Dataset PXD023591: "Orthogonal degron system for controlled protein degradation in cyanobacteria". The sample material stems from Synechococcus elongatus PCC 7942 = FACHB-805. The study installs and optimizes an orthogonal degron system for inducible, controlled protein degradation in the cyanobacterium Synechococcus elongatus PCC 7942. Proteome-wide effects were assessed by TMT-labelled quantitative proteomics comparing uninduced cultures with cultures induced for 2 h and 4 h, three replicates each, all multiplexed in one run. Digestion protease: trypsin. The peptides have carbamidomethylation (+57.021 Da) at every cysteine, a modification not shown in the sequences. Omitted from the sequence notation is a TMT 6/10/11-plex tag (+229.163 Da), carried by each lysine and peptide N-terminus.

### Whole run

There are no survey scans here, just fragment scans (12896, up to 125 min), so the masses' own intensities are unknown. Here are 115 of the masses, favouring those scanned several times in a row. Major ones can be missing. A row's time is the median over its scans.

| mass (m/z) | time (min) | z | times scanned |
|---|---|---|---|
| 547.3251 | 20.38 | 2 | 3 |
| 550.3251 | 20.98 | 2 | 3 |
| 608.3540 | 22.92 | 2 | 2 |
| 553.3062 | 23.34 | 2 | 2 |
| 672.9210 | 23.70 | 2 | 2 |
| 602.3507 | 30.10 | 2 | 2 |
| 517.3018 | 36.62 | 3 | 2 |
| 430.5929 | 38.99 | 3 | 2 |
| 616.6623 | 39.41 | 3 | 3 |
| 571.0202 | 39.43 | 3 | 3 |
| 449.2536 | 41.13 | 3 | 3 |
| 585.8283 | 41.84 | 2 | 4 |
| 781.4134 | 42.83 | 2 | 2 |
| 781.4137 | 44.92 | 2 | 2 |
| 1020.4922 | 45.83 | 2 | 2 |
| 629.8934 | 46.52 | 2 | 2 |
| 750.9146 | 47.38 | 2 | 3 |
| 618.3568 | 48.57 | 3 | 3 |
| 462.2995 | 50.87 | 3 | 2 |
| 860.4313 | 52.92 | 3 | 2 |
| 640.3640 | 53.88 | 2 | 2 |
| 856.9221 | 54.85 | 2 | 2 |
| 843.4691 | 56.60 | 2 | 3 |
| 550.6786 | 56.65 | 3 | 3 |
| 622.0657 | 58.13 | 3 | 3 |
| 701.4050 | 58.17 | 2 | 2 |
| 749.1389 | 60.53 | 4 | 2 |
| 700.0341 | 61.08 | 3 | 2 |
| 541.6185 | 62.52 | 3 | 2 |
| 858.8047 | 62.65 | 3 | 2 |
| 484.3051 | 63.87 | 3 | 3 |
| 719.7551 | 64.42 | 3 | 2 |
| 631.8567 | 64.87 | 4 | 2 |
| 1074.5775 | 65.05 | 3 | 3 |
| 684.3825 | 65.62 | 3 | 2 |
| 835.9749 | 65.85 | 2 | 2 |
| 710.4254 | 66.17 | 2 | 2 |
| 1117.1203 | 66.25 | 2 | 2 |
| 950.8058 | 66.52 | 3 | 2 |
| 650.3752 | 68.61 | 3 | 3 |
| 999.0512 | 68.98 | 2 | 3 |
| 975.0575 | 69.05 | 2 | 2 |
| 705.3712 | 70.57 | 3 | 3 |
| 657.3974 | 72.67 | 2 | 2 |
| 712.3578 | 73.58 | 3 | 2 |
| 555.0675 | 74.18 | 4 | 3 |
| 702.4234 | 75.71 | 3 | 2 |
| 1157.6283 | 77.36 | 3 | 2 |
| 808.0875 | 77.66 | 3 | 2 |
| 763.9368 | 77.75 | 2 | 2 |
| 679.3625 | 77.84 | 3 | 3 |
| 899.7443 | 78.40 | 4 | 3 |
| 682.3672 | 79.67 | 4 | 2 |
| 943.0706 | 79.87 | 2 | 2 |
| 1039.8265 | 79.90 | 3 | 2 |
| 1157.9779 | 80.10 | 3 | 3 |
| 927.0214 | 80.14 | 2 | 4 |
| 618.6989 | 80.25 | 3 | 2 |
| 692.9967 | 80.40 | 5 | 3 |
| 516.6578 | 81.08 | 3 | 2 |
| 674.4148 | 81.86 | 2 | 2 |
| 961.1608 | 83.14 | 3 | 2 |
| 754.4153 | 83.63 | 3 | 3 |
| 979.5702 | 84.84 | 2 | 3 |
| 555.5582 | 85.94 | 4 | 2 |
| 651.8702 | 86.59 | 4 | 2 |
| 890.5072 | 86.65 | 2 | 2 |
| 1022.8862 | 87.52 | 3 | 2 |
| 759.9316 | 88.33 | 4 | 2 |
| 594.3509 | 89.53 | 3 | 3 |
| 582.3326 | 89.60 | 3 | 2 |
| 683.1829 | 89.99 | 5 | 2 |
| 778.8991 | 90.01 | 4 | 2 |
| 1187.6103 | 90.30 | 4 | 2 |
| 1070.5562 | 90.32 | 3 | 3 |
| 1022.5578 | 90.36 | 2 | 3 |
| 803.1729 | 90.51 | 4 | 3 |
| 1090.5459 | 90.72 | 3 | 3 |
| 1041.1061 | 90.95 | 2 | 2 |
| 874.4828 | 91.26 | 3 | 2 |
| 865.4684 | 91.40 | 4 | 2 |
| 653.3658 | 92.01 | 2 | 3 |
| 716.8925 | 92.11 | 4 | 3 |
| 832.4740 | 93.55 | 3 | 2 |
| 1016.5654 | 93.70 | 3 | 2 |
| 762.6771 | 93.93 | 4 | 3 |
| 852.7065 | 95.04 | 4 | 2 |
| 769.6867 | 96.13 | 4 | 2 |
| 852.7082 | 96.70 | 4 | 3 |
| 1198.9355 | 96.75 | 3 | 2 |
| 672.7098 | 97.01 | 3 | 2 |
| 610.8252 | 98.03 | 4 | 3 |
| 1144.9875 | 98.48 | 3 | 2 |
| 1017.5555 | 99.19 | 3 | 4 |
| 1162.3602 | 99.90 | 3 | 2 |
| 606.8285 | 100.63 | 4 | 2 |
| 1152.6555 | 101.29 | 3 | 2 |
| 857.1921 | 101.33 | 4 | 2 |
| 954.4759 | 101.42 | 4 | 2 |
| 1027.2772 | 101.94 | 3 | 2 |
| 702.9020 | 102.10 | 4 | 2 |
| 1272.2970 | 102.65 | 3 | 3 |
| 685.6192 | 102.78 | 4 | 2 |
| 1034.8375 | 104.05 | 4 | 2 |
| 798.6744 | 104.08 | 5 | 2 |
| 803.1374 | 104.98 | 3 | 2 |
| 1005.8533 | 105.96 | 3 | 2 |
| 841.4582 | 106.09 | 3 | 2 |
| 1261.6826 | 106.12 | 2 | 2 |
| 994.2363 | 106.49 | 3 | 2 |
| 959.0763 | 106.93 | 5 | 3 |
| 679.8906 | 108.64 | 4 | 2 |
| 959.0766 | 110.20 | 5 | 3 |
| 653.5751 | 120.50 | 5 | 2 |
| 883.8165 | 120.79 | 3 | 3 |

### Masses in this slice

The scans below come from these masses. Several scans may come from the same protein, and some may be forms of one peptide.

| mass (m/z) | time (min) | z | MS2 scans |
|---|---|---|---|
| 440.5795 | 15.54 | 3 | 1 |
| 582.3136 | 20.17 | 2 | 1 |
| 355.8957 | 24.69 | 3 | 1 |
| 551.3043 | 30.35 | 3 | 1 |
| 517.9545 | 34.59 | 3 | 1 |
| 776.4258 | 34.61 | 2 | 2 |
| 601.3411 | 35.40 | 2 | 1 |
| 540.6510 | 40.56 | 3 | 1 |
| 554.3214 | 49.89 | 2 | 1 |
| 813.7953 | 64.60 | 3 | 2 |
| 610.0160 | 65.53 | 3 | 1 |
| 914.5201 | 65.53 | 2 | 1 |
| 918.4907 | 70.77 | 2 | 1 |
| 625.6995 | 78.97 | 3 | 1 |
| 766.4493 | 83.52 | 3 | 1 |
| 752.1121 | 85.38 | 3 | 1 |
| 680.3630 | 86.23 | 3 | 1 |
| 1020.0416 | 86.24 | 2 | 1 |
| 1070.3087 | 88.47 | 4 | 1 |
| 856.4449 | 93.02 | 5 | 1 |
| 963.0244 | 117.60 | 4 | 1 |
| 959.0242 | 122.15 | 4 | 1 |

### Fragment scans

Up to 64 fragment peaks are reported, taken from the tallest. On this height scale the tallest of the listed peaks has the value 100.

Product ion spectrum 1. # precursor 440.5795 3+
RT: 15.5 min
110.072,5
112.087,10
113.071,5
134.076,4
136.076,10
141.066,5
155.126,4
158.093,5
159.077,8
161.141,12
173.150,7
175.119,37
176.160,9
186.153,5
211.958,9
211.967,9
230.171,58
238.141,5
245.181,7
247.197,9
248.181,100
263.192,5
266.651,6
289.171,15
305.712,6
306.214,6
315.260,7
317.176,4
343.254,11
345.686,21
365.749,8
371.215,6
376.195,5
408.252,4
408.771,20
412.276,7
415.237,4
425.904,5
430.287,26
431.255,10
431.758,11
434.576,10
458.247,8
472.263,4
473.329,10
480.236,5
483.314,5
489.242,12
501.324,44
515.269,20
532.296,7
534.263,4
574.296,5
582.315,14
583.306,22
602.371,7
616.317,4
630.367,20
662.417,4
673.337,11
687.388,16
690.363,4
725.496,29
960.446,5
Marked peaks: 112.087 imm(R-NH3), 141.066 int. SA-H2O, 158.093 y(1)-NH3, 159.077 int. SA, 175.119 y(1), 230.171 cleaved tag, 238.141 y(4)^2, 266.651 y(5)^2, 315.260 a(1), 317.176 y(6)^2, 343.254 b(1), 345.686 y(7)^2, 371.215 y(3)-NH3, 412.276 b(2)-H2O, 430.287 b(2), 434.576 prec-H2O^3, 458.247 y(4)-NH3, 473.329 a(3), 480.236 y(10)-H2O^2, 483.314 b(3)-H2O, 489.242 y(10)^2, 501.324 b(3), 515.269 y(5)-NH3, 532.296 y(5), 602.371 a(4), 616.317 y(6)-NH3, 630.367 b(4), 673.337 y(7)-NH3, 687.388 b(5), 690.363 y(7), 960.446 y(10)-NH3
Suggested sequence: LSAEGTGSGRR
Reliability: 99%
Protein: Carboxysome shell protein CcmK4 (ccmK4, Q31RK2)

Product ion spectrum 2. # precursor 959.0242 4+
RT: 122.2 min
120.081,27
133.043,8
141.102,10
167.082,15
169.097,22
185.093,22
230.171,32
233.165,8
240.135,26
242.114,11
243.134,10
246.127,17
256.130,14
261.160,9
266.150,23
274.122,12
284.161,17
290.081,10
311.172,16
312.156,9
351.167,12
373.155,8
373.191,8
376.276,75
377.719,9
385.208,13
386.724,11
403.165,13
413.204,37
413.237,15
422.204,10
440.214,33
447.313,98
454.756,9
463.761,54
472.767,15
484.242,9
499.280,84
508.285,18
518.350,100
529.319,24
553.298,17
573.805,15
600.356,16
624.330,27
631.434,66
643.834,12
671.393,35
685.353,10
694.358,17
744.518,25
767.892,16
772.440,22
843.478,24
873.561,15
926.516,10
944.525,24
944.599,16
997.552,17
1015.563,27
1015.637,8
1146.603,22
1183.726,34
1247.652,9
Marked peaks: 120.081 imm(F), 133.043 imm(C(cam)), 141.102 int. AP-CO, 167.082 int. PS-H2O, 169.097 int. AP, 185.093 int. PS, 230.171 cleaved tag, 233.165 int. FL-CO, 240.135 int. PAA, 243.134 int. LE, 246.127 int. CI-CO, 256.130 int. APS, 261.160 int. FL, 266.150 int. PSV-H2O, 274.122 int. CI, 284.161 int. PSV, 290.081 int. EC, 311.172 int. PAAA, 373.191 int. CIV, 376.276 y(1), 385.208 int. AAEI, 403.165 int. LEC, 413.204 int. PSVE, 440.214 int. PAAAE, 447.313 y(2), 518.350 y(3), 529.319 b(3), 553.298 int. PAAAEI, 600.356 b(4), 631.434 y(4), 671.393 b(5), 744.518 y(5), 772.440 b(6), 843.478 b(7), 873.561 y(6), 926.516 b(8)-H2O, 944.525 b(8), 944.599 y(7), 997.552 b(9)-H2O, 1015.563 b(9), 1015.637 y(8), 1146.603 b(10), 1183.726 y(10), 1247.652 b(11)
Suggested sequence: AIDAATATAMTGTFLECIVAPSVEPAAAEILAAK
Reliability: 99%
Protein: Bifunctional purine biosynthesis protein PurH (purH, Q31R91)

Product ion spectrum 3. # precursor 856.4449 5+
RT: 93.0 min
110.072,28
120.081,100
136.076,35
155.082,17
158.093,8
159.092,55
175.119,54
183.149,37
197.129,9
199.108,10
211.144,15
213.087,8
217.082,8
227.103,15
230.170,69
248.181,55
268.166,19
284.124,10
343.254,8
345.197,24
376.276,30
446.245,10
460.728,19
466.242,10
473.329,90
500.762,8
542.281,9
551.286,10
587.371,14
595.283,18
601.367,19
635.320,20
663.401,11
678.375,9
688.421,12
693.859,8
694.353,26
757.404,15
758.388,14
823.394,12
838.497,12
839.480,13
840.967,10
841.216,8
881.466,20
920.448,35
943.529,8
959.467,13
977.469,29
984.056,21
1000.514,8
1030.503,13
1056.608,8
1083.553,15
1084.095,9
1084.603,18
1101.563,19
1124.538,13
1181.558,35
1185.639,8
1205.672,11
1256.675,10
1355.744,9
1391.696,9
Marked peaks: 110.072 imm(H), 120.081 imm(F), 136.076 imm(Y), 155.082 int. PG, 158.093 y(1)-NH3, 159.092 imm(W), 175.119 y(1), 183.149 int. IP-CO, 199.108 int. TP, 211.144 int. IP, 227.103 int. PE, 230.170 cleaved tag, 268.166 int. PIG, 284.124 int. GPE, 460.728 y(7)^2, 466.242 y(3), 595.283 y(4), 694.353 y(5), 757.404 b(6), 823.394 y(6), 920.448 y(7), 959.467 y(8)-H2O, 977.469 y(8), 1083.553 b(9)-NH3, 1124.538 y(9), 1181.558 y(10), 1391.696 y(12)
Suggested sequence: NTPGGTLETWVIIPRPHENVEAVFPIGFGPEVEQYR
Reliability: 90%
Protein: Carboxysome shell protein CcmK4 (ccmK4, Q31RK2)

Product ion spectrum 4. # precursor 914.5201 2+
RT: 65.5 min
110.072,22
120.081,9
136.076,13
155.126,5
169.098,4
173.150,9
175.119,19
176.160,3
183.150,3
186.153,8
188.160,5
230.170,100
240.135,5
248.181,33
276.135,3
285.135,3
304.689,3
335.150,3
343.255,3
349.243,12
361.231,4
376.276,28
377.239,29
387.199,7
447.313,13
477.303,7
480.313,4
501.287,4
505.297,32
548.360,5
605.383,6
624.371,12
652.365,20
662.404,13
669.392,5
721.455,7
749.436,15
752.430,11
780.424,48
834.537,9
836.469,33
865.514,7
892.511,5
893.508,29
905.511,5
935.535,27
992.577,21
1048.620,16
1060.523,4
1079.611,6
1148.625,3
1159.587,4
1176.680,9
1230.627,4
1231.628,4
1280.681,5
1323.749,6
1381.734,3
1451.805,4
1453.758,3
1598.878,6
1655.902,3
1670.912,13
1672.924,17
Marked peaks: 120.081 imm(F), 230.170 cleaved tag, 276.135 int. QF, 349.243 a(1), 376.276 y(1), 377.239 b(1), 447.313 y(2), 477.303 a(2), 505.297 b(2), 548.360 y(3), 605.383 y(4), 624.371 a(3), 652.365 b(3), 662.404 y(5), 749.436 y(6), 752.430 a(4), 780.424 b(4), 836.469 y(7), 865.514 a(5), 893.508 b(5), 905.511 prec-H2O^2, 935.535 y(8), 992.577 b(6), 1048.620 y(9), 1079.611 b(7), 1148.625 b(8)-H2O, 1176.680 y(10), 1280.681 b(10), 1323.749 y(11), 1381.734 b(11), 1451.805 y(12)
Suggested sequence: FQFQIVSSGGTAK
Reliability: 99%
Protein: Bifunctional purine biosynthesis protein PurH (purH, Q31R91)

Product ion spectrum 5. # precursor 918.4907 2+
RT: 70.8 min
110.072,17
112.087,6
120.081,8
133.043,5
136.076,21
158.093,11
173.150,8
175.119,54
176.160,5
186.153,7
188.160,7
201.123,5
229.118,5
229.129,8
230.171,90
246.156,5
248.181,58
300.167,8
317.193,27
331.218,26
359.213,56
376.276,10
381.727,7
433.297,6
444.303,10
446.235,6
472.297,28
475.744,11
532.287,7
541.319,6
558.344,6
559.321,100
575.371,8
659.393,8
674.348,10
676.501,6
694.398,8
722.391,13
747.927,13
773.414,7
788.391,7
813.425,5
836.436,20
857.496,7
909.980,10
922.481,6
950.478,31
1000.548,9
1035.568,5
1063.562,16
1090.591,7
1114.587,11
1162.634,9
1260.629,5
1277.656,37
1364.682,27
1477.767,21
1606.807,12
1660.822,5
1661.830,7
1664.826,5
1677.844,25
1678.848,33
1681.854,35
Marked peaks: 112.087 imm(R-NH3), 136.076 imm(Y), 158.093 y(1)-NH3, 175.119 y(1), 201.123 int. LS, 229.118 int. DL, 229.129 y(2)-NH3, 230.171 cleaved tag, 246.156 y(2), 300.167 y(3)-NH3, 317.193 y(3), 331.218 a(1), 359.213 b(1), 444.303 a(2), 446.235 y(4), 472.297 b(2), 541.319 b(3)-H2O, 674.348 y(6), 694.398 a(4), 722.391 b(4), 773.414 y(7), 836.436 b(5), 909.980 prec-NH3^2, 922.481 a(6), 950.478 b(6), 1000.548 y(9), 1035.568 a(7), 1063.562 b(7), 1114.587 y(10), 1162.634 b(8), 1260.629 b(9)-NH3, 1277.656 b(9), 1364.682 y(12), 1477.767 y(13)
Suggested sequence: ELSYNNLVDLEAAR
Reliability: 99%
Protein: Bifunctional purine biosynthesis protein PurH (purH, Q31R91)

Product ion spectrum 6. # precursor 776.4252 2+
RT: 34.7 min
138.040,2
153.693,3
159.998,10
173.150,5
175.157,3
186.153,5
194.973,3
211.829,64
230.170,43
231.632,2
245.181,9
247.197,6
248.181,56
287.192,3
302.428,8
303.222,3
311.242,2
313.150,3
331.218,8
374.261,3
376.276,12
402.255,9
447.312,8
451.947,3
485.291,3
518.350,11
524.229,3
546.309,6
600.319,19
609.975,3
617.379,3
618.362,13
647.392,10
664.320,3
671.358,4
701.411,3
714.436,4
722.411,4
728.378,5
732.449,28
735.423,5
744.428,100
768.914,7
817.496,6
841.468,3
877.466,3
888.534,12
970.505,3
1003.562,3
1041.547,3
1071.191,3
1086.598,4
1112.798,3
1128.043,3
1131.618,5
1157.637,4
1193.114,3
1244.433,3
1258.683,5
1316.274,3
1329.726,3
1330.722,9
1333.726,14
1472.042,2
Marked peaks: 230.170 cleaved tag, 303.222 a(1), 331.218 b(1), 374.261 a(2), 376.276 y(1), 402.255 b(2), 447.312 y(2), 485.291 b(3)-CH4SO, 518.350 y(3), 600.319 b(4)-CH4SO, 647.392 y(4), 664.320 b(4), 671.358 b(5)-CH4SO, 728.378 b(6)-CH4SO, 744.428 prec-CH4SO^2, 817.496 y(6), 841.468 b(7)-CH4SO, 888.534 y(7), 970.505 b(8)-CH4SO, 1003.562 y(8), 1041.547 b(9)-CH4SO, 1086.598 y(9)-CH4SO, 1157.637 y(10)-CH4SO
Suggested sequence: TAM[Oxidation]DAGIEAAK
Reliability: 90%
Protein: Carboxysome shell protein CcmK4 (ccmK4, Q31RK2)

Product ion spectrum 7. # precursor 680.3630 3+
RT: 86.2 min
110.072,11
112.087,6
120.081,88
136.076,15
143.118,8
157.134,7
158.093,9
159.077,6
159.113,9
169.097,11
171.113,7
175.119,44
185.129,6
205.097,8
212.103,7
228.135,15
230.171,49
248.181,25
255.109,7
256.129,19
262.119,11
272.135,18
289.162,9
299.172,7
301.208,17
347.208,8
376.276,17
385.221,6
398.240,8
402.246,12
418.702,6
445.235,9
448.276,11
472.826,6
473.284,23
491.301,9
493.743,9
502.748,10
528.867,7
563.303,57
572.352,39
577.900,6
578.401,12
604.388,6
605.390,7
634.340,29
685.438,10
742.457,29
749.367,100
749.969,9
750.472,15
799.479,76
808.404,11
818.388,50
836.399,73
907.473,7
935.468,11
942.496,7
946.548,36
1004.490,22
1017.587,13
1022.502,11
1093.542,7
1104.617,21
Marked peaks: 112.087 imm(R-NH3), 120.081 imm(F), 143.118 int. GI-CO, 157.134 int. AL-CO, 158.093 y(1)-NH3, 159.077 int. SA, 171.113 int. GI, 175.119 y(1), 185.129 int. AL, 205.097 int. FG, 228.135 int. LN, 230.171 cleaved tag, 262.119 int. FGG, 272.135 y(2)-NH3, 289.162 y(2), 299.172 int. ALN, 301.208 b(1), 385.221 y(3)-NH3, 398.240 int. VALN, 402.246 y(3), 448.276 b(2), 473.284 y(4), 563.303 b(3), 572.352 y(5), 634.340 b(4), 685.438 y(6), 742.457 y(7), 749.367 b(5), 799.479 y(8), 808.404 a(6), 818.388 b(6)-H2O, 836.399 b(6), 907.473 a(7), 935.468 b(7), 946.548 y(9), 1004.490 b(8)-H2O, 1017.587 y(10), 1022.502 b(8), 1093.542 b(9), 1104.617 y(11)
Suggested sequence: AFDADSVSAFGGIVALNR
Reliability: 99%
Protein: Bifunctional purine biosynthesis protein PurH (purH, Q31R91)

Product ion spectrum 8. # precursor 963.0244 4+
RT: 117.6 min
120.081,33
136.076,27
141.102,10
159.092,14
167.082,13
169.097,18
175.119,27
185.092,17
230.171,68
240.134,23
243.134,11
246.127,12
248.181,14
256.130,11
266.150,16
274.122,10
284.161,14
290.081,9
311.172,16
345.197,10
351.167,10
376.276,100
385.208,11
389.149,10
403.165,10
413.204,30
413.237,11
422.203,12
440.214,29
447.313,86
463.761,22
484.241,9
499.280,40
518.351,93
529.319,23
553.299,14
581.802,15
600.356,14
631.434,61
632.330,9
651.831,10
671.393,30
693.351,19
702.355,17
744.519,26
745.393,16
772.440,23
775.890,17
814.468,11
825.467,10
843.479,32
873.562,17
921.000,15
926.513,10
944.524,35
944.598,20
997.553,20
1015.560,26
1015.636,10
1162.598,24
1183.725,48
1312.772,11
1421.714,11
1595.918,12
Against scan 2, this peptide measures about 16.00 Da heavier. Shared peaks include scan 2's y(2), y(3), y(4), y(5), y(6), y(7), y(8) and y(10). Moved by the same mass: that scan's b(10) to 1162.598.
Marked peaks: 120.081 imm(F), 141.102 int. AP-CO, 167.082 int. PS-H2O, 169.097 int. AP, 185.092 int. PS, 230.171 cleaved tag, 240.134 int. PAA, 243.134 int. LE, 246.127 int. CI-CO, 256.130 int. APS, 266.150 int. PSV-H2O, 274.122 int. CI, 284.161 int. PSV, 290.081 int. EC, 311.172 int. PAAA, 376.276 y(1), 385.208 int. AAEI, 403.165 int. LEC, 413.204 int. PSVE, 440.214 int. PAAAE, 447.313 y(2), 518.351 y(3), 529.319 b(3), 553.299 int. PAAAEI, 600.356 b(4), 631.434 y(4), 671.393 b(5), 744.519 y(5), 772.440 b(6), 825.467 b(7)-H2O, 843.479 b(7), 873.562 y(6), 926.513 b(8)-H2O, 944.524 b(8), 944.598 y(7), 997.553 b(9)-H2O, 1015.560 b(9), 1015.636 y(8), 1162.598 b(10), 1183.725 y(10), 1312.772 y(11), 1421.714 b(13), 1595.918 y(14)
Suggested sequence: AIDAATATAM[Oxidation]TGTFLECIVAPSVEPAAAEILAAK
Reliability: 90%
Protein: Bifunctional purine biosynthesis protein PurH (purH, Q31R91)

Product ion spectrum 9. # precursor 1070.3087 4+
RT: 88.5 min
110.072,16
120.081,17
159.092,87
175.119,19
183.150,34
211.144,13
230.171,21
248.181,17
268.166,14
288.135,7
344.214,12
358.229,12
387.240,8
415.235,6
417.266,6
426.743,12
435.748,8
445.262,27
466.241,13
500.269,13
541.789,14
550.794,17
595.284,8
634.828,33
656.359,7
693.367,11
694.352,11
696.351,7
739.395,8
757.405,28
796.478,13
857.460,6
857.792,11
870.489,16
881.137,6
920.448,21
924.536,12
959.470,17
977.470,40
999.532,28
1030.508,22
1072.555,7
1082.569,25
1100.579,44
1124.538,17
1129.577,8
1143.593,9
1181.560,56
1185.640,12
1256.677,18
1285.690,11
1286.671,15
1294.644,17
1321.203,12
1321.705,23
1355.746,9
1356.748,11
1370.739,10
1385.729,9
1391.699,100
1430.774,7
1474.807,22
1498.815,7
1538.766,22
Same neutral mass as scan 3, in a different charge state, but 5 min earlier. The peaks in common include scan 3's y(3), y(4), y(5), y(7), y(8), y(9), y(10) and y(12).
Marked peaks: 110.072 imm(H), 120.081 imm(F), 159.092 imm(W), 175.119 y(1), 183.150 int. IP-CO, 211.144 int. IP, 230.171 cleaved tag, 268.166 int. PIG, 288.135 int. TW, 344.214 b(1), 415.235 int. AVFP, 417.266 a(2), 445.262 b(2), 466.241 y(3), 595.284 y(4), 656.359 b(5), 694.352 y(5), 696.351 y(12)^2, 739.395 b(6)-H2O, 757.405 b(6), 857.460 b(21)^3, 857.792 b(21)^3 iso1, 870.489 b(7), 881.137 b(22)^3, 920.448 y(7), 977.470 y(8), 999.532 b(8), 1082.569 b(9)-H2O, 1100.579 b(9), 1124.538 y(9), 1181.560 y(10), 1285.690 b(21)^2, 1286.671 b(10), 1294.644 y(11), 1321.203 b(22)^2, 1370.739 b(23)^2, 1385.729 b(11), 1391.699 y(12), 1498.815 b(12), 1538.766 y(13)
Suggested sequence: NTPGGTLETWVIIPRPHENVEAVFPIGFGPEVEQYR
Reliability: 99%
Protein: Carboxysome shell protein CcmK4 (ccmK4, Q31RK2)
Further peaks fit a co-eluting peptide: QPLLDQHPYGAGNDPLEIQFGAIFPSR (3+, m/z 1070.56): 796.478 b(5), 924.536 b(6), 1321.705 b(9), 1474.807 y(13)

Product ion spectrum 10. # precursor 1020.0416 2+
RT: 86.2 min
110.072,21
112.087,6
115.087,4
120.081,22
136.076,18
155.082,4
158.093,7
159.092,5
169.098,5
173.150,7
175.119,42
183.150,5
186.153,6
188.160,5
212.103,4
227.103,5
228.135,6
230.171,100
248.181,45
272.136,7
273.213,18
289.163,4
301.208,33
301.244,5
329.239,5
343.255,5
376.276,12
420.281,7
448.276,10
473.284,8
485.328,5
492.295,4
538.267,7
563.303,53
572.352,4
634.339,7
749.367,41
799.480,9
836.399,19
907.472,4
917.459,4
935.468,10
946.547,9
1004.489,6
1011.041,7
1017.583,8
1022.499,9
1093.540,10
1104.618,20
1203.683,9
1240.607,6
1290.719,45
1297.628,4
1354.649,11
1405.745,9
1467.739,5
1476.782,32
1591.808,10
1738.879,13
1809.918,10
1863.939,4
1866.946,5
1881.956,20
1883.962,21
Same neutral mass as scan 7, in a different charge state and at about the same time. Recurring here: that scan's y(1), y(2), y(4), y(5), y(8), y(9), y(10) and y(11).
Marked peaks: 112.087 imm(R-NH3), 120.081 imm(F), 158.093 y(1)-NH3, 175.119 y(1), 228.135 int. LN, 230.171 cleaved tag, 272.136 y(2)-NH3, 273.213 a(1), 289.163 y(2), 301.208 b(1), 420.281 a(2), 448.276 b(2), 473.284 y(4), 563.303 b(3), 572.352 y(5), 634.339 b(4), 749.367 b(5), 799.480 y(8), 836.399 b(6), 907.472 a(7), 917.459 b(7)-H2O, 935.468 b(7), 946.547 y(9), 1004.489 b(8)-H2O, 1011.041 prec-H2O^2, 1017.583 y(10), 1022.499 b(8), 1093.540 b(9), 1104.618 y(11), 1203.683 y(12), 1240.607 b(10), 1290.719 y(13), 1297.628 b(11), 1354.649 b(12), 1405.745 y(14), 1467.739 b(13), 1476.782 y(15), 1591.808 y(16), 1738.879 y(17)
Suggested sequence: AFDADSVSAFGGIVALNR
Reliability: 99%
Protein: Bifunctional purine biosynthesis protein PurH (purH, Q31R91)

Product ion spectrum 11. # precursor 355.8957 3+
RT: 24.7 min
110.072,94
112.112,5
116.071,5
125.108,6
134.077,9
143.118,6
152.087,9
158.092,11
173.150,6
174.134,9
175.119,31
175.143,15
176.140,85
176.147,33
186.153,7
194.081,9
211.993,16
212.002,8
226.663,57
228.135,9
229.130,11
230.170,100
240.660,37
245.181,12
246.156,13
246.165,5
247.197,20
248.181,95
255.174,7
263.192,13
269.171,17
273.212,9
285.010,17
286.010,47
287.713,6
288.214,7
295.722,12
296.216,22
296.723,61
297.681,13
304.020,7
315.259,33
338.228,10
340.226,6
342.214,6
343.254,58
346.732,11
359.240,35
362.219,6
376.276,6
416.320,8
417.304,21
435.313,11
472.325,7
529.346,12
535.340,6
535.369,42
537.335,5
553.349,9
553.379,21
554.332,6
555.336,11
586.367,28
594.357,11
Marked peaks: 110.072 imm(H), 158.092 y(1)-NH3, 175.119 y(1), 228.135 int. GGI, 229.130 y(2)-NH3, 230.170 cleaved tag, 240.660 b(2)^2, 246.156 y(2), 269.171 b(3)^2, 297.681 b(4)^2, 315.259 a(1), 342.214 y(3)-NH3, 343.254 b(1), 359.240 y(3), 362.219 y(7)^2, 472.325 y(4), 529.346 y(5), 537.335 b(3), 586.367 y(6), 594.357 b(4)
Suggested sequence: IHGGILAR
Reliability: 99%
Protein: Bifunctional purine biosynthesis protein PurH (purH, Q31R91)

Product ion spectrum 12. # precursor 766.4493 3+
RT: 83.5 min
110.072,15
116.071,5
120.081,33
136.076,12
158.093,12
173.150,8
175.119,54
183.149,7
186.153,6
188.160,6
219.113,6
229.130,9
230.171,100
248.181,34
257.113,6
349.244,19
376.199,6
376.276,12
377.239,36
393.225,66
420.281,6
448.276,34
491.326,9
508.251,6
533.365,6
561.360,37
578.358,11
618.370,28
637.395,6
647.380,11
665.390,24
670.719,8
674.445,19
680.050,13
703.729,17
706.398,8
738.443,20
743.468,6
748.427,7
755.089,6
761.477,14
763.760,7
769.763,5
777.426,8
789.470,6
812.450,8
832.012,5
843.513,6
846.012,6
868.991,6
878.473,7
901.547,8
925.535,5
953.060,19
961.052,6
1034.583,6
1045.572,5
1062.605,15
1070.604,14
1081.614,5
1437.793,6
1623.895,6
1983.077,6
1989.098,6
Marked peaks: 120.081 imm(F), 158.093 y(1)-NH3, 175.119 y(1), 219.113 int. FA, 229.130 y(2)-NH3, 230.171 cleaved tag, 349.244 a(1), 376.199 y(3)-NH3, 377.239 b(1), 393.225 y(3), 420.281 a(2), 448.276 b(2), 508.251 y(4), 533.365 a(3), 561.360 b(3), 618.370 y(9)^2, 674.445 b(4), 743.468 b(5)-H2O, 761.477 b(5), 777.426 y(7), 789.470 b(11)^2, 812.450 y(13)^2, 846.012 b(12)^2, 868.991 y(14)^2, 878.473 y(8), 925.535 y(15)^2, 953.060 b(14)^2, 961.052 y(16)^2, 1062.605 b(8), 1437.793 y(11), 1623.895 y(13)
Suggested sequence: FALLSVSDKTGLVDFAR
Reliability: 99%
Protein: Bifunctional purine biosynthesis protein PurH (purH, Q31R91)

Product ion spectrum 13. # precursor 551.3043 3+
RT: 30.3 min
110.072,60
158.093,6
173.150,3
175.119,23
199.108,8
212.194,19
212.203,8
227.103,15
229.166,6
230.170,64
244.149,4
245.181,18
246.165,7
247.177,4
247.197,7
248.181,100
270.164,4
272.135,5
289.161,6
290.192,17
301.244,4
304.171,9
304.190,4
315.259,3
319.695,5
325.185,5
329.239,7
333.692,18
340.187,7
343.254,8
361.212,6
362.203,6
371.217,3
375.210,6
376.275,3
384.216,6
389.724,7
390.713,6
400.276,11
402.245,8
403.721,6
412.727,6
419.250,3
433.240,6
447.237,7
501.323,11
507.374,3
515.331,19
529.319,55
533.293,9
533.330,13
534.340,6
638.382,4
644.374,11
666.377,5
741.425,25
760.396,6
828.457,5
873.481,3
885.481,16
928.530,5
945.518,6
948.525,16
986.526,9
Marked peaks: 110.072 imm(H), 158.093 y(1)-NH3, 175.119 y(1), 199.108 int. PE-CO, 227.103 int. PE, 230.170 cleaved tag, 272.135 y(3)-NH3, 289.161 y(3), 301.244 a(1), 329.239 b(1), 333.692 b(4)^2, 340.187 int. PEI, 371.217 y(7)^2, 375.210 b(5)-H2O^2, 384.216 b(5)^2, 400.276 b(2), 402.245 y(4), 403.721 b(6)-H2O^2, 412.727 b(6)^2, 447.237 b(7)-H2O^2, 501.323 a(3), 515.331 y(5), 529.319 b(3), 638.382 a(4), 644.374 y(6), 666.377 b(4), 741.425 y(7), 828.457 y(8), 885.481 y(9), 986.526 y(10)
Suggested sequence: VAEHTGSPEILGGR
Reliability: 99%
Protein: Bifunctional purine biosynthesis protein PurH (purH, Q31R91)

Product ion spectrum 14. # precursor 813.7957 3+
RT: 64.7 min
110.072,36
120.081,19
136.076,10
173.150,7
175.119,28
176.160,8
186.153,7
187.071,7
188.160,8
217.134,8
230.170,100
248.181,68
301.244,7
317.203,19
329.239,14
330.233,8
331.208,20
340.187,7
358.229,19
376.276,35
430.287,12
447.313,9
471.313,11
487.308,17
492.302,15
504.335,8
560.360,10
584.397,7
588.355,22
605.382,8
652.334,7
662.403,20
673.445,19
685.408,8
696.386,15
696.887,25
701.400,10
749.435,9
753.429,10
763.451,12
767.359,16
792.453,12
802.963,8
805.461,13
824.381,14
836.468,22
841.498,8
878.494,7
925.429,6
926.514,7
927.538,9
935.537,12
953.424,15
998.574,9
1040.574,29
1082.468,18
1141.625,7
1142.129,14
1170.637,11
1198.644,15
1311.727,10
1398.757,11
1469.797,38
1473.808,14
Relative to scan 4, the neutral mass is about 611.34 Da heavier. The peaks in common include that scan's y(1), y(2), y(4), y(5), y(6), y(7) and y(8).
Marked peaks: 120.081 imm(F), 230.170 cleaved tag, 330.233 a(1), 358.229 b(1), 376.276 y(1), 430.287 y(2)-NH3, 447.313 y(2), 471.313 b(2), 588.355 y(4)-NH3, 605.382 y(4), 662.403 y(5), 685.408 b(4), 696.386 b(9)^2, 749.435 y(6), 836.468 y(7), 935.537 y(8)
Suggested sequence: QLVDRFQFQIVSSGGTAK
Reliability: 98%
Protein: Bifunctional purine biosynthesis protein PurH (purH, Q31R91)

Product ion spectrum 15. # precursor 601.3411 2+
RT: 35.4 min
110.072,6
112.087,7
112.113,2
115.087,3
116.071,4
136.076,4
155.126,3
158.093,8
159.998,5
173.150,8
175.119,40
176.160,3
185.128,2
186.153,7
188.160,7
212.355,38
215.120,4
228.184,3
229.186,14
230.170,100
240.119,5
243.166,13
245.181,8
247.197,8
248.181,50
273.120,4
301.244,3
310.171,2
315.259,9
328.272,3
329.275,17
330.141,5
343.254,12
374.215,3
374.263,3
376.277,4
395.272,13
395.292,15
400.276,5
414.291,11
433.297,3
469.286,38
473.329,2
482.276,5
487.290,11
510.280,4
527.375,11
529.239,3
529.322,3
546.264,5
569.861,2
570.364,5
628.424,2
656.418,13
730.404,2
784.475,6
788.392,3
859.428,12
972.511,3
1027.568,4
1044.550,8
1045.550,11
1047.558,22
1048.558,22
Marked peaks: 112.087 imm(R-NH3), 158.093 y(1)-NH3, 175.119 y(1), 230.170 cleaved tag, 273.120 y(2)-NH3, 315.259 a(1), 330.141 y(3)-NH3, 343.254 b(1), 414.291 b(2), 527.375 b(3), 529.239 y(5)-NH3, 546.264 y(5), 628.424 a(4), 656.418 b(4), 784.475 b(5), 788.392 y(7), 859.428 y(8), 1027.568 b(8)
Suggested sequence: IALEQAGDR
Reliability: 99%
Protein: Bifunctional purine biosynthesis protein PurH (purH, Q31R91)

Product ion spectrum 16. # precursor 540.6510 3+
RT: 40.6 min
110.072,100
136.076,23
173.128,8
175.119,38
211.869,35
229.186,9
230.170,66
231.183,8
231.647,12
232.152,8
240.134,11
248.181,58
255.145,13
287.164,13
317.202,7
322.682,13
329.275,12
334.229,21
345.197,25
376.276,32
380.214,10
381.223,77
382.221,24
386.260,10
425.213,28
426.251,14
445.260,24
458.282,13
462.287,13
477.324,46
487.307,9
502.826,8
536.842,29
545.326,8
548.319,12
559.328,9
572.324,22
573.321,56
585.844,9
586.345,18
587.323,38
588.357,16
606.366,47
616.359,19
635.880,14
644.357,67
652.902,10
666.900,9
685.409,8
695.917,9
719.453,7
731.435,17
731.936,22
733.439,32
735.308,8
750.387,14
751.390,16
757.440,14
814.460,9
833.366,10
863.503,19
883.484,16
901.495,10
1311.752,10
Marked peaks: 230.170 cleaved tag, 317.202 b(1), 376.276 y(1), 445.260 b(2), 477.324 y(2), 545.326 a(3), 573.321 b(3), 588.357 y(3)-H2O, 606.366 y(3), 616.359 a(4), 644.357 b(4), 719.453 y(4), 757.440 b(5), 814.460 b(6), 863.503 y(6), 883.484 b(7)-H2O, 901.495 b(7)
Suggested sequence: SQQAIGSLETK
Reliability: 99%
Protein: Carboxysome shell protein CcmK4 (ccmK4, Q31RK2)

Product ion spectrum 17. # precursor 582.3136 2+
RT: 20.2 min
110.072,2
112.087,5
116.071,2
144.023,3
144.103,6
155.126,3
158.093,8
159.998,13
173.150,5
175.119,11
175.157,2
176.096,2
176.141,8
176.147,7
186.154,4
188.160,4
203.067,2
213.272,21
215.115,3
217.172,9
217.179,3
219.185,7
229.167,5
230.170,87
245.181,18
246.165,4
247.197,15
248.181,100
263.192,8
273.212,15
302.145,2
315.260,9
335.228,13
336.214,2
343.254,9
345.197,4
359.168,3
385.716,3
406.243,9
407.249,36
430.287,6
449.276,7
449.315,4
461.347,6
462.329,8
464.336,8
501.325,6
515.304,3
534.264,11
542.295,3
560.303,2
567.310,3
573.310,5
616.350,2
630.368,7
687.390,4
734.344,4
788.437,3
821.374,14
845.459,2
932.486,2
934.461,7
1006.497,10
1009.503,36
Against scan 1, the neutral mass is about 156.10 Da lighter. Recurring here: that scan's b(1), b(2), b(3), b(4), b(5) and y(1). Shifted by that mass: scan 1's y(7) to 534.264 (y(6) here).
Marked peaks: 112.087 imm(R-NH3), 158.093 y(1)-NH3, 175.119 y(1), 215.115 y(2)-NH3, 230.170 cleaved tag, 302.145 y(3)-NH3, 315.260 a(1), 343.254 b(1), 359.168 y(4)-NH3, 430.287 b(2), 501.325 b(3), 534.264 y(6), 573.310 prec-H2O^2, 630.368 b(4), 687.390 b(5), 734.344 y(8), 788.437 b(6), 821.374 y(9), 845.459 b(7), 932.486 b(8)
Suggested sequence: LSAEGTGSGR
Reliability: 99%
Protein: Carboxysome shell protein CcmK4 (ccmK4, Q31RK2)

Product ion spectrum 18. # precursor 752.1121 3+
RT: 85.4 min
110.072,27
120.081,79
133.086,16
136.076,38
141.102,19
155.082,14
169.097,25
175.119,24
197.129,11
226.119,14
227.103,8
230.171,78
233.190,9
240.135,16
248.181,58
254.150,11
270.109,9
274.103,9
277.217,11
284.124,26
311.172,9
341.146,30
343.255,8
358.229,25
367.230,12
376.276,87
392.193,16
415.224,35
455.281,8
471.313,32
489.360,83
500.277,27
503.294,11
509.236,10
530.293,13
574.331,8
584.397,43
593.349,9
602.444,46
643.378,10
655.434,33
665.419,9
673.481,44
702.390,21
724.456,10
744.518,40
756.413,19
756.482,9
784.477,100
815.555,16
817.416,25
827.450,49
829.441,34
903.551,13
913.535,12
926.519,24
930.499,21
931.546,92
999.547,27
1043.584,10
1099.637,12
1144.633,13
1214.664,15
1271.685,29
Marked peaks: 120.081 imm(F), 141.102 int. PA-CO, 155.082 int. GP, 169.097 int. PA, 226.119 int. GPA, 230.171 cleaved tag, 240.135 int. PAA, 270.109 int. DGP, 284.124 int. PAD, 311.172 int. PAAA, 341.146 int. PADG, 358.229 b(1), 376.276 y(1), 471.313 b(2), 489.360 y(2), 509.236 int. PADGPA, 584.397 b(3), 602.444 y(3), 655.434 b(4), 673.481 y(4), 744.518 y(5), 756.482 a(5), 784.477 b(5), 815.555 y(6), 827.450 y(15)-NH3^2, 903.551 a(6), 913.535 b(6)-H2O, 931.546 b(6), 1099.637 b(8), 1214.664 b(9), 1271.685 b(10)
Suggested sequence: QIIAEFPADGPAAAAILK
Reliability: 99%
Protein: Bifunctional purine biosynthesis protein PurH (purH, Q31R91)
Further peaks fit a co-eluting peptide: HYLADLGITLIDQAGGITR (3+, m/z 752.76): 175.119 y(1), 503.294 y(5), 530.293 b(2), 574.331 y(6), 643.378 b(3), 702.390 y(7), 817.416 y(8), 829.441 b(5), 930.499 y(9), 999.547 b(7), 1043.584 y(10), 1144.633 y(11)

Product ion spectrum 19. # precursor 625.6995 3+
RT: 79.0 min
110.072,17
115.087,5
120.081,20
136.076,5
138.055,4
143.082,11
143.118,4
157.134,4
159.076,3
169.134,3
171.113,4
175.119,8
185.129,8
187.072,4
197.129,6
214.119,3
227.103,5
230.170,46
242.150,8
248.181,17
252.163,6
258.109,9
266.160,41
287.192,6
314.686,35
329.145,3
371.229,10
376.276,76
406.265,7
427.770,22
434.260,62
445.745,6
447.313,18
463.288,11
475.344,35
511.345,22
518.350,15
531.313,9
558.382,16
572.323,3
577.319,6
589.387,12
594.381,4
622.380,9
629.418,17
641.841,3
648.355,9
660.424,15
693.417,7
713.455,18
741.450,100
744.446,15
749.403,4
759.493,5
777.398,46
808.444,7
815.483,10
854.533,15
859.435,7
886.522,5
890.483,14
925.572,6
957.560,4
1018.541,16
Marked peaks: 120.081 imm(F), 214.119 int. AAA, 230.170 cleaved tag, 258.109 int. AAD, 287.192 b(1), 329.145 int. AAAD, 376.276 y(1), 406.265 a(2), 434.260 b(2), 475.344 y(2), 531.313 b(3), 558.382 y(3)-CH4SO, 622.380 y(3), 629.418 y(4)-CH4SO, 693.417 y(4), 713.455 a(5), 741.450 b(5), 744.446 y(5)-CH4SO, 808.444 y(5), 815.483 y(6)-CH4SO, 854.533 b(6), 886.522 y(7)-CH4SO, 925.572 b(7), 957.560 y(8)-CH4SO
Suggested sequence: GFPPILAAADAM[Oxidation]VK
Reliability: 50%
Alternative assignments: GFPPIIAAADAM[Oxidation]VK (50%)
I/L variants: identical fragment masses.
Protein: Carboxysome shell protein CcmK4 (ccmK4, Q31RK2) (or a close relative)

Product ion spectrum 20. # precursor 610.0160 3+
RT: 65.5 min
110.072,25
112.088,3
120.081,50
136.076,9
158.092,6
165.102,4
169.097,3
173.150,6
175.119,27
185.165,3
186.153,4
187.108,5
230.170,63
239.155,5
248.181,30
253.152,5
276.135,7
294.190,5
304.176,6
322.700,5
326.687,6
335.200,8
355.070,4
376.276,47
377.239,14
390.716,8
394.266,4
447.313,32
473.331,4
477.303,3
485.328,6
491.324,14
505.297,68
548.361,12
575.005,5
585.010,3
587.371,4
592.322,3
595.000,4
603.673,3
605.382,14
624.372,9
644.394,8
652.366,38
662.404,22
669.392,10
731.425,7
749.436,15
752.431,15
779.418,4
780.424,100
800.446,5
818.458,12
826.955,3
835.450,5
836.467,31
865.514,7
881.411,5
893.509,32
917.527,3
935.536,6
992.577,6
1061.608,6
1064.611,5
Same neutral mass as scan 4, in a different charge state and at about the same time. Shared peaks include scan 4's y(1), y(2), y(3), y(4), y(5), y(6), y(7) and y(8).
Marked peaks: 120.081 imm(F), 169.097 int. VS-H2O, 187.108 int. VS, 230.170 cleaved tag, 276.135 int. QF, 294.190 y(4)-H2O^2, 322.700 y(5)-H2O^2, 376.276 y(1), 377.239 b(1), 447.313 y(2), 477.303 a(2), 505.297 b(2), 548.361 y(3), 587.371 y(4)-H2O, 605.382 y(4), 624.372 a(3), 644.394 y(5)-H2O, 652.366 b(3), 662.404 y(5), 731.425 y(6)-H2O, 749.436 y(6), 752.431 a(4), 780.424 b(4), 818.458 y(7)-H2O, 836.467 y(7), 865.514 a(5), 893.509 b(5), 917.527 y(8)-H2O, 935.536 y(8), 992.577 b(6), 1061.608 b(7)-H2O
Suggested sequence: FQFQIVSSGGTAK
Reliability: 99%
Protein: Bifunctional purine biosynthesis protein PurH (purH, Q31R91)

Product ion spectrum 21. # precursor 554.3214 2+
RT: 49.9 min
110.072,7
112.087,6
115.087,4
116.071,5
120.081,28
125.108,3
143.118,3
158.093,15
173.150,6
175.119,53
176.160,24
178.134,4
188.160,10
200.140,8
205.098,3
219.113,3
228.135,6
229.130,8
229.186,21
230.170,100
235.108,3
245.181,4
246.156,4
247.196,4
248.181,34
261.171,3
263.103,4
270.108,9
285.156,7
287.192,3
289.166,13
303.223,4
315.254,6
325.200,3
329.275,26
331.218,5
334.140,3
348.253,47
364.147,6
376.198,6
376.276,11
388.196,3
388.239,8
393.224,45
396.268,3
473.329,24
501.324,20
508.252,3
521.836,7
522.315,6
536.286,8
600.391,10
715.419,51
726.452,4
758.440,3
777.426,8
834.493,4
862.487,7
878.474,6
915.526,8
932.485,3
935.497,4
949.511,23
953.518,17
Against scan 12, the neutral mass is about 1189.70 Da lighter. Recurring here: scan 12's y(1), y(3), y(4) and y(7).
Marked peaks: 112.087 imm(R-NH3), 120.081 imm(F), 158.093 y(1)-NH3, 175.119 y(1), 229.130 y(2)-NH3, 230.170 cleaved tag, 246.156 y(2), 303.223 a(1), 331.218 b(1), 334.140 int. DFA, 376.198 y(3)-NH3, 388.239 b(2), 393.224 y(3), 473.329 a(3), 501.324 b(3), 508.252 y(4), 600.391 b(4), 715.419 b(5), 777.426 y(7), 834.493 a(6), 862.487 b(6)
Suggested sequence: TGLVDFAR
Reliability: 99%
Protein: Bifunctional purine biosynthesis protein PurH (purH, Q31R91)

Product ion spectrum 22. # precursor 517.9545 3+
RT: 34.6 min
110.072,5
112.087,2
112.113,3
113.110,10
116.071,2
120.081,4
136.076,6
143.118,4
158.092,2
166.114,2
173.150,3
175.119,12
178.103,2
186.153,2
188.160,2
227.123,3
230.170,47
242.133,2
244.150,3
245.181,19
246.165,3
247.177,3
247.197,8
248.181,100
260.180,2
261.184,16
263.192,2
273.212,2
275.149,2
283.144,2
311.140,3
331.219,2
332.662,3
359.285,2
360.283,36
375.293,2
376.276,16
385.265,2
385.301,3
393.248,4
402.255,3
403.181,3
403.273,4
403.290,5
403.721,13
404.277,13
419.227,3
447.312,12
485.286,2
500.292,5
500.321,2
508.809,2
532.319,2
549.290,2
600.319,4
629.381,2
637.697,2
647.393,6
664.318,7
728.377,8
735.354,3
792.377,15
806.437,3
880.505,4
Same neutral mass as scan 6, at another charge and at about the same time. Recurring here: that scan's b(1), b(2), b(4), y(1), y(2) and y(4).
Marked peaks: 230.170 cleaved tag, 331.219 b(1), 376.276 y(1), 402.255 b(2), 447.312 y(2), 549.290 b(3), 600.319 b(4)-CH4SO, 629.381 y(4)-H2O, 647.393 y(4), 664.318 b(4), 728.377 b(6)-CH4SO, 735.354 b(5), 792.377 b(6)
Suggested sequence: TAM[Oxidation]DAGIEAAK
Reliability: 90%
Protein: Carboxysome shell protein CcmK4 (ccmK4, Q31RK2)

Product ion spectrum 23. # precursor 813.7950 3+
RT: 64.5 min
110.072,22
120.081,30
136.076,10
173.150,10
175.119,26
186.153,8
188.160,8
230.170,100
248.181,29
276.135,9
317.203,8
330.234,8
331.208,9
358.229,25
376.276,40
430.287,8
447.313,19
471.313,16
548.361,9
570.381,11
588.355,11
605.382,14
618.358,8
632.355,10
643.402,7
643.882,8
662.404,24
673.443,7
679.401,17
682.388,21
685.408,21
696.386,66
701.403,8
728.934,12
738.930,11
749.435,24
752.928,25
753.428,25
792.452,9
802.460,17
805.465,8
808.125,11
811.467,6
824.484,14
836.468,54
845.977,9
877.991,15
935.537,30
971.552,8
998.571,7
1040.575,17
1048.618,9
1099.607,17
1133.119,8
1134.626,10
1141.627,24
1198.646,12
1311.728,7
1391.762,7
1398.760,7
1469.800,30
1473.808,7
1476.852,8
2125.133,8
The same precursor as scan 14 and at about the same time. The peaks in common include that scan's b(9)^2, y(1), y(2), y(4), y(5), y(6), y(7) and y(8).
Marked peaks: 120.081 imm(F), 230.170 cleaved tag, 276.135 int. FQ, 330.234 a(1), 358.229 b(1), 376.276 y(1), 430.287 y(2)-NH3, 447.313 y(2), 471.313 b(2), 548.361 y(3), 570.381 b(3), 588.355 y(4)-NH3, 605.382 y(4), 632.355 b(8)^2, 662.404 y(5), 685.408 b(4), 696.386 b(9)^2, 749.435 y(6), 752.928 b(10)^2, 753.428 b(10)^2 iso1, 802.460 b(11)^2, 808.125 prec-NH3^3, 824.484 b(5)-NH3, 836.468 y(7), 845.977 b(12)^2, 877.991 y(14)^2, 935.537 y(8), 971.552 b(6)-NH3, 1048.618 y(9), 1099.607 b(7)-NH3, 1391.762 b(9)
Suggested sequence: QLVDRFQFQIVSSGGTAK
Reliability: 99%
Protein: Bifunctional purine biosynthesis protein PurH (purH, Q31R91)

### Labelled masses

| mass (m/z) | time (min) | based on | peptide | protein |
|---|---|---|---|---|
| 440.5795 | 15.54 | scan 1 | LSAEGTGSGRR | ccmK4 |
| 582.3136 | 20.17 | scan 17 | LSAEGTGSGR | ccmK4 |
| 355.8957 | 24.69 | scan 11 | IHGGILAR | purH |
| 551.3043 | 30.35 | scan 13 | VAEHTGSPEILGGR | purH |
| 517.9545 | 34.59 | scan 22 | TAM[Oxidation]DAGIEAAK | ccmK4 |
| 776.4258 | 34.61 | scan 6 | TAM[Oxidation]DAGIEAAK | ccmK4 |
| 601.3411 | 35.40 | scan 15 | IALEQAGDR | purH |
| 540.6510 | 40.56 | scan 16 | SQQAIGSLETK | ccmK4 |
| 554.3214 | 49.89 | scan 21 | TGLVDFAR | purH |
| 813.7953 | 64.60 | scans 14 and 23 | QLVDRFQFQIVSSGGTAK | purH |
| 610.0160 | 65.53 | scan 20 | FQFQIVSSGGTAK | purH |
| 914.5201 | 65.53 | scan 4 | FQFQIVSSGGTAK | purH |
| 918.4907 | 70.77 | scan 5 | ELSYNNLVDLEAAR | purH |
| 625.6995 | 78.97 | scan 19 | GFPPILAAADAM[Oxidation]VK (I or L uncertain) | ccmK4 (or a close relative) |
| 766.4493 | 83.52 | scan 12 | FALLSVSDKTGLVDFAR | purH |
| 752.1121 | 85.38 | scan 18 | QIIAEFPADGPAAAAILK | purH |
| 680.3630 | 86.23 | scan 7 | AFDADSVSAFGGIVALNR | purH |
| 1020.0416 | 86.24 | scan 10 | AFDADSVSAFGGIVALNR | purH |
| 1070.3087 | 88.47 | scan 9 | NTPGGTLETWVIIPRPHENVEAVFPIGFGPEVEQYR | ccmK4 |
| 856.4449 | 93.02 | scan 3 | NTPGGTLETWVIIPRPHENVEAVFPIGFGPEVEQYR | ccmK4 |
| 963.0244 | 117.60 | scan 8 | AIDAATATAM[Oxidation]TGTFLECIVAPSVEPAAAEILAAK | purH |
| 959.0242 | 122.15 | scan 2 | AIDAATATAMTGTFLECIVAPSVEPAAAEILAAK | purH |

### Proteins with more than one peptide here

- Scans 1, 3, 6, 9, 16, 17, 19 and 22: 6 peptides of Carboxysome shell protein CcmK4 (ccmK4, Q31RK2). These scans cover residues 2-26 and 56-113 of its 113 residues. 1 of the peptides could also come from a close relative.
- Scans 2, 4, 5, 7, 8, 10, 11, 12, 13, 14, 15, 18, 20, 21 and 23: 11 peptides of Bifunctional purine biosynthesis protein PurH (purH, Q31R91). These scans cover residues 4-38, 50-63, 71-78, 245-276, 296-347 and 443-451 of its 513 residues.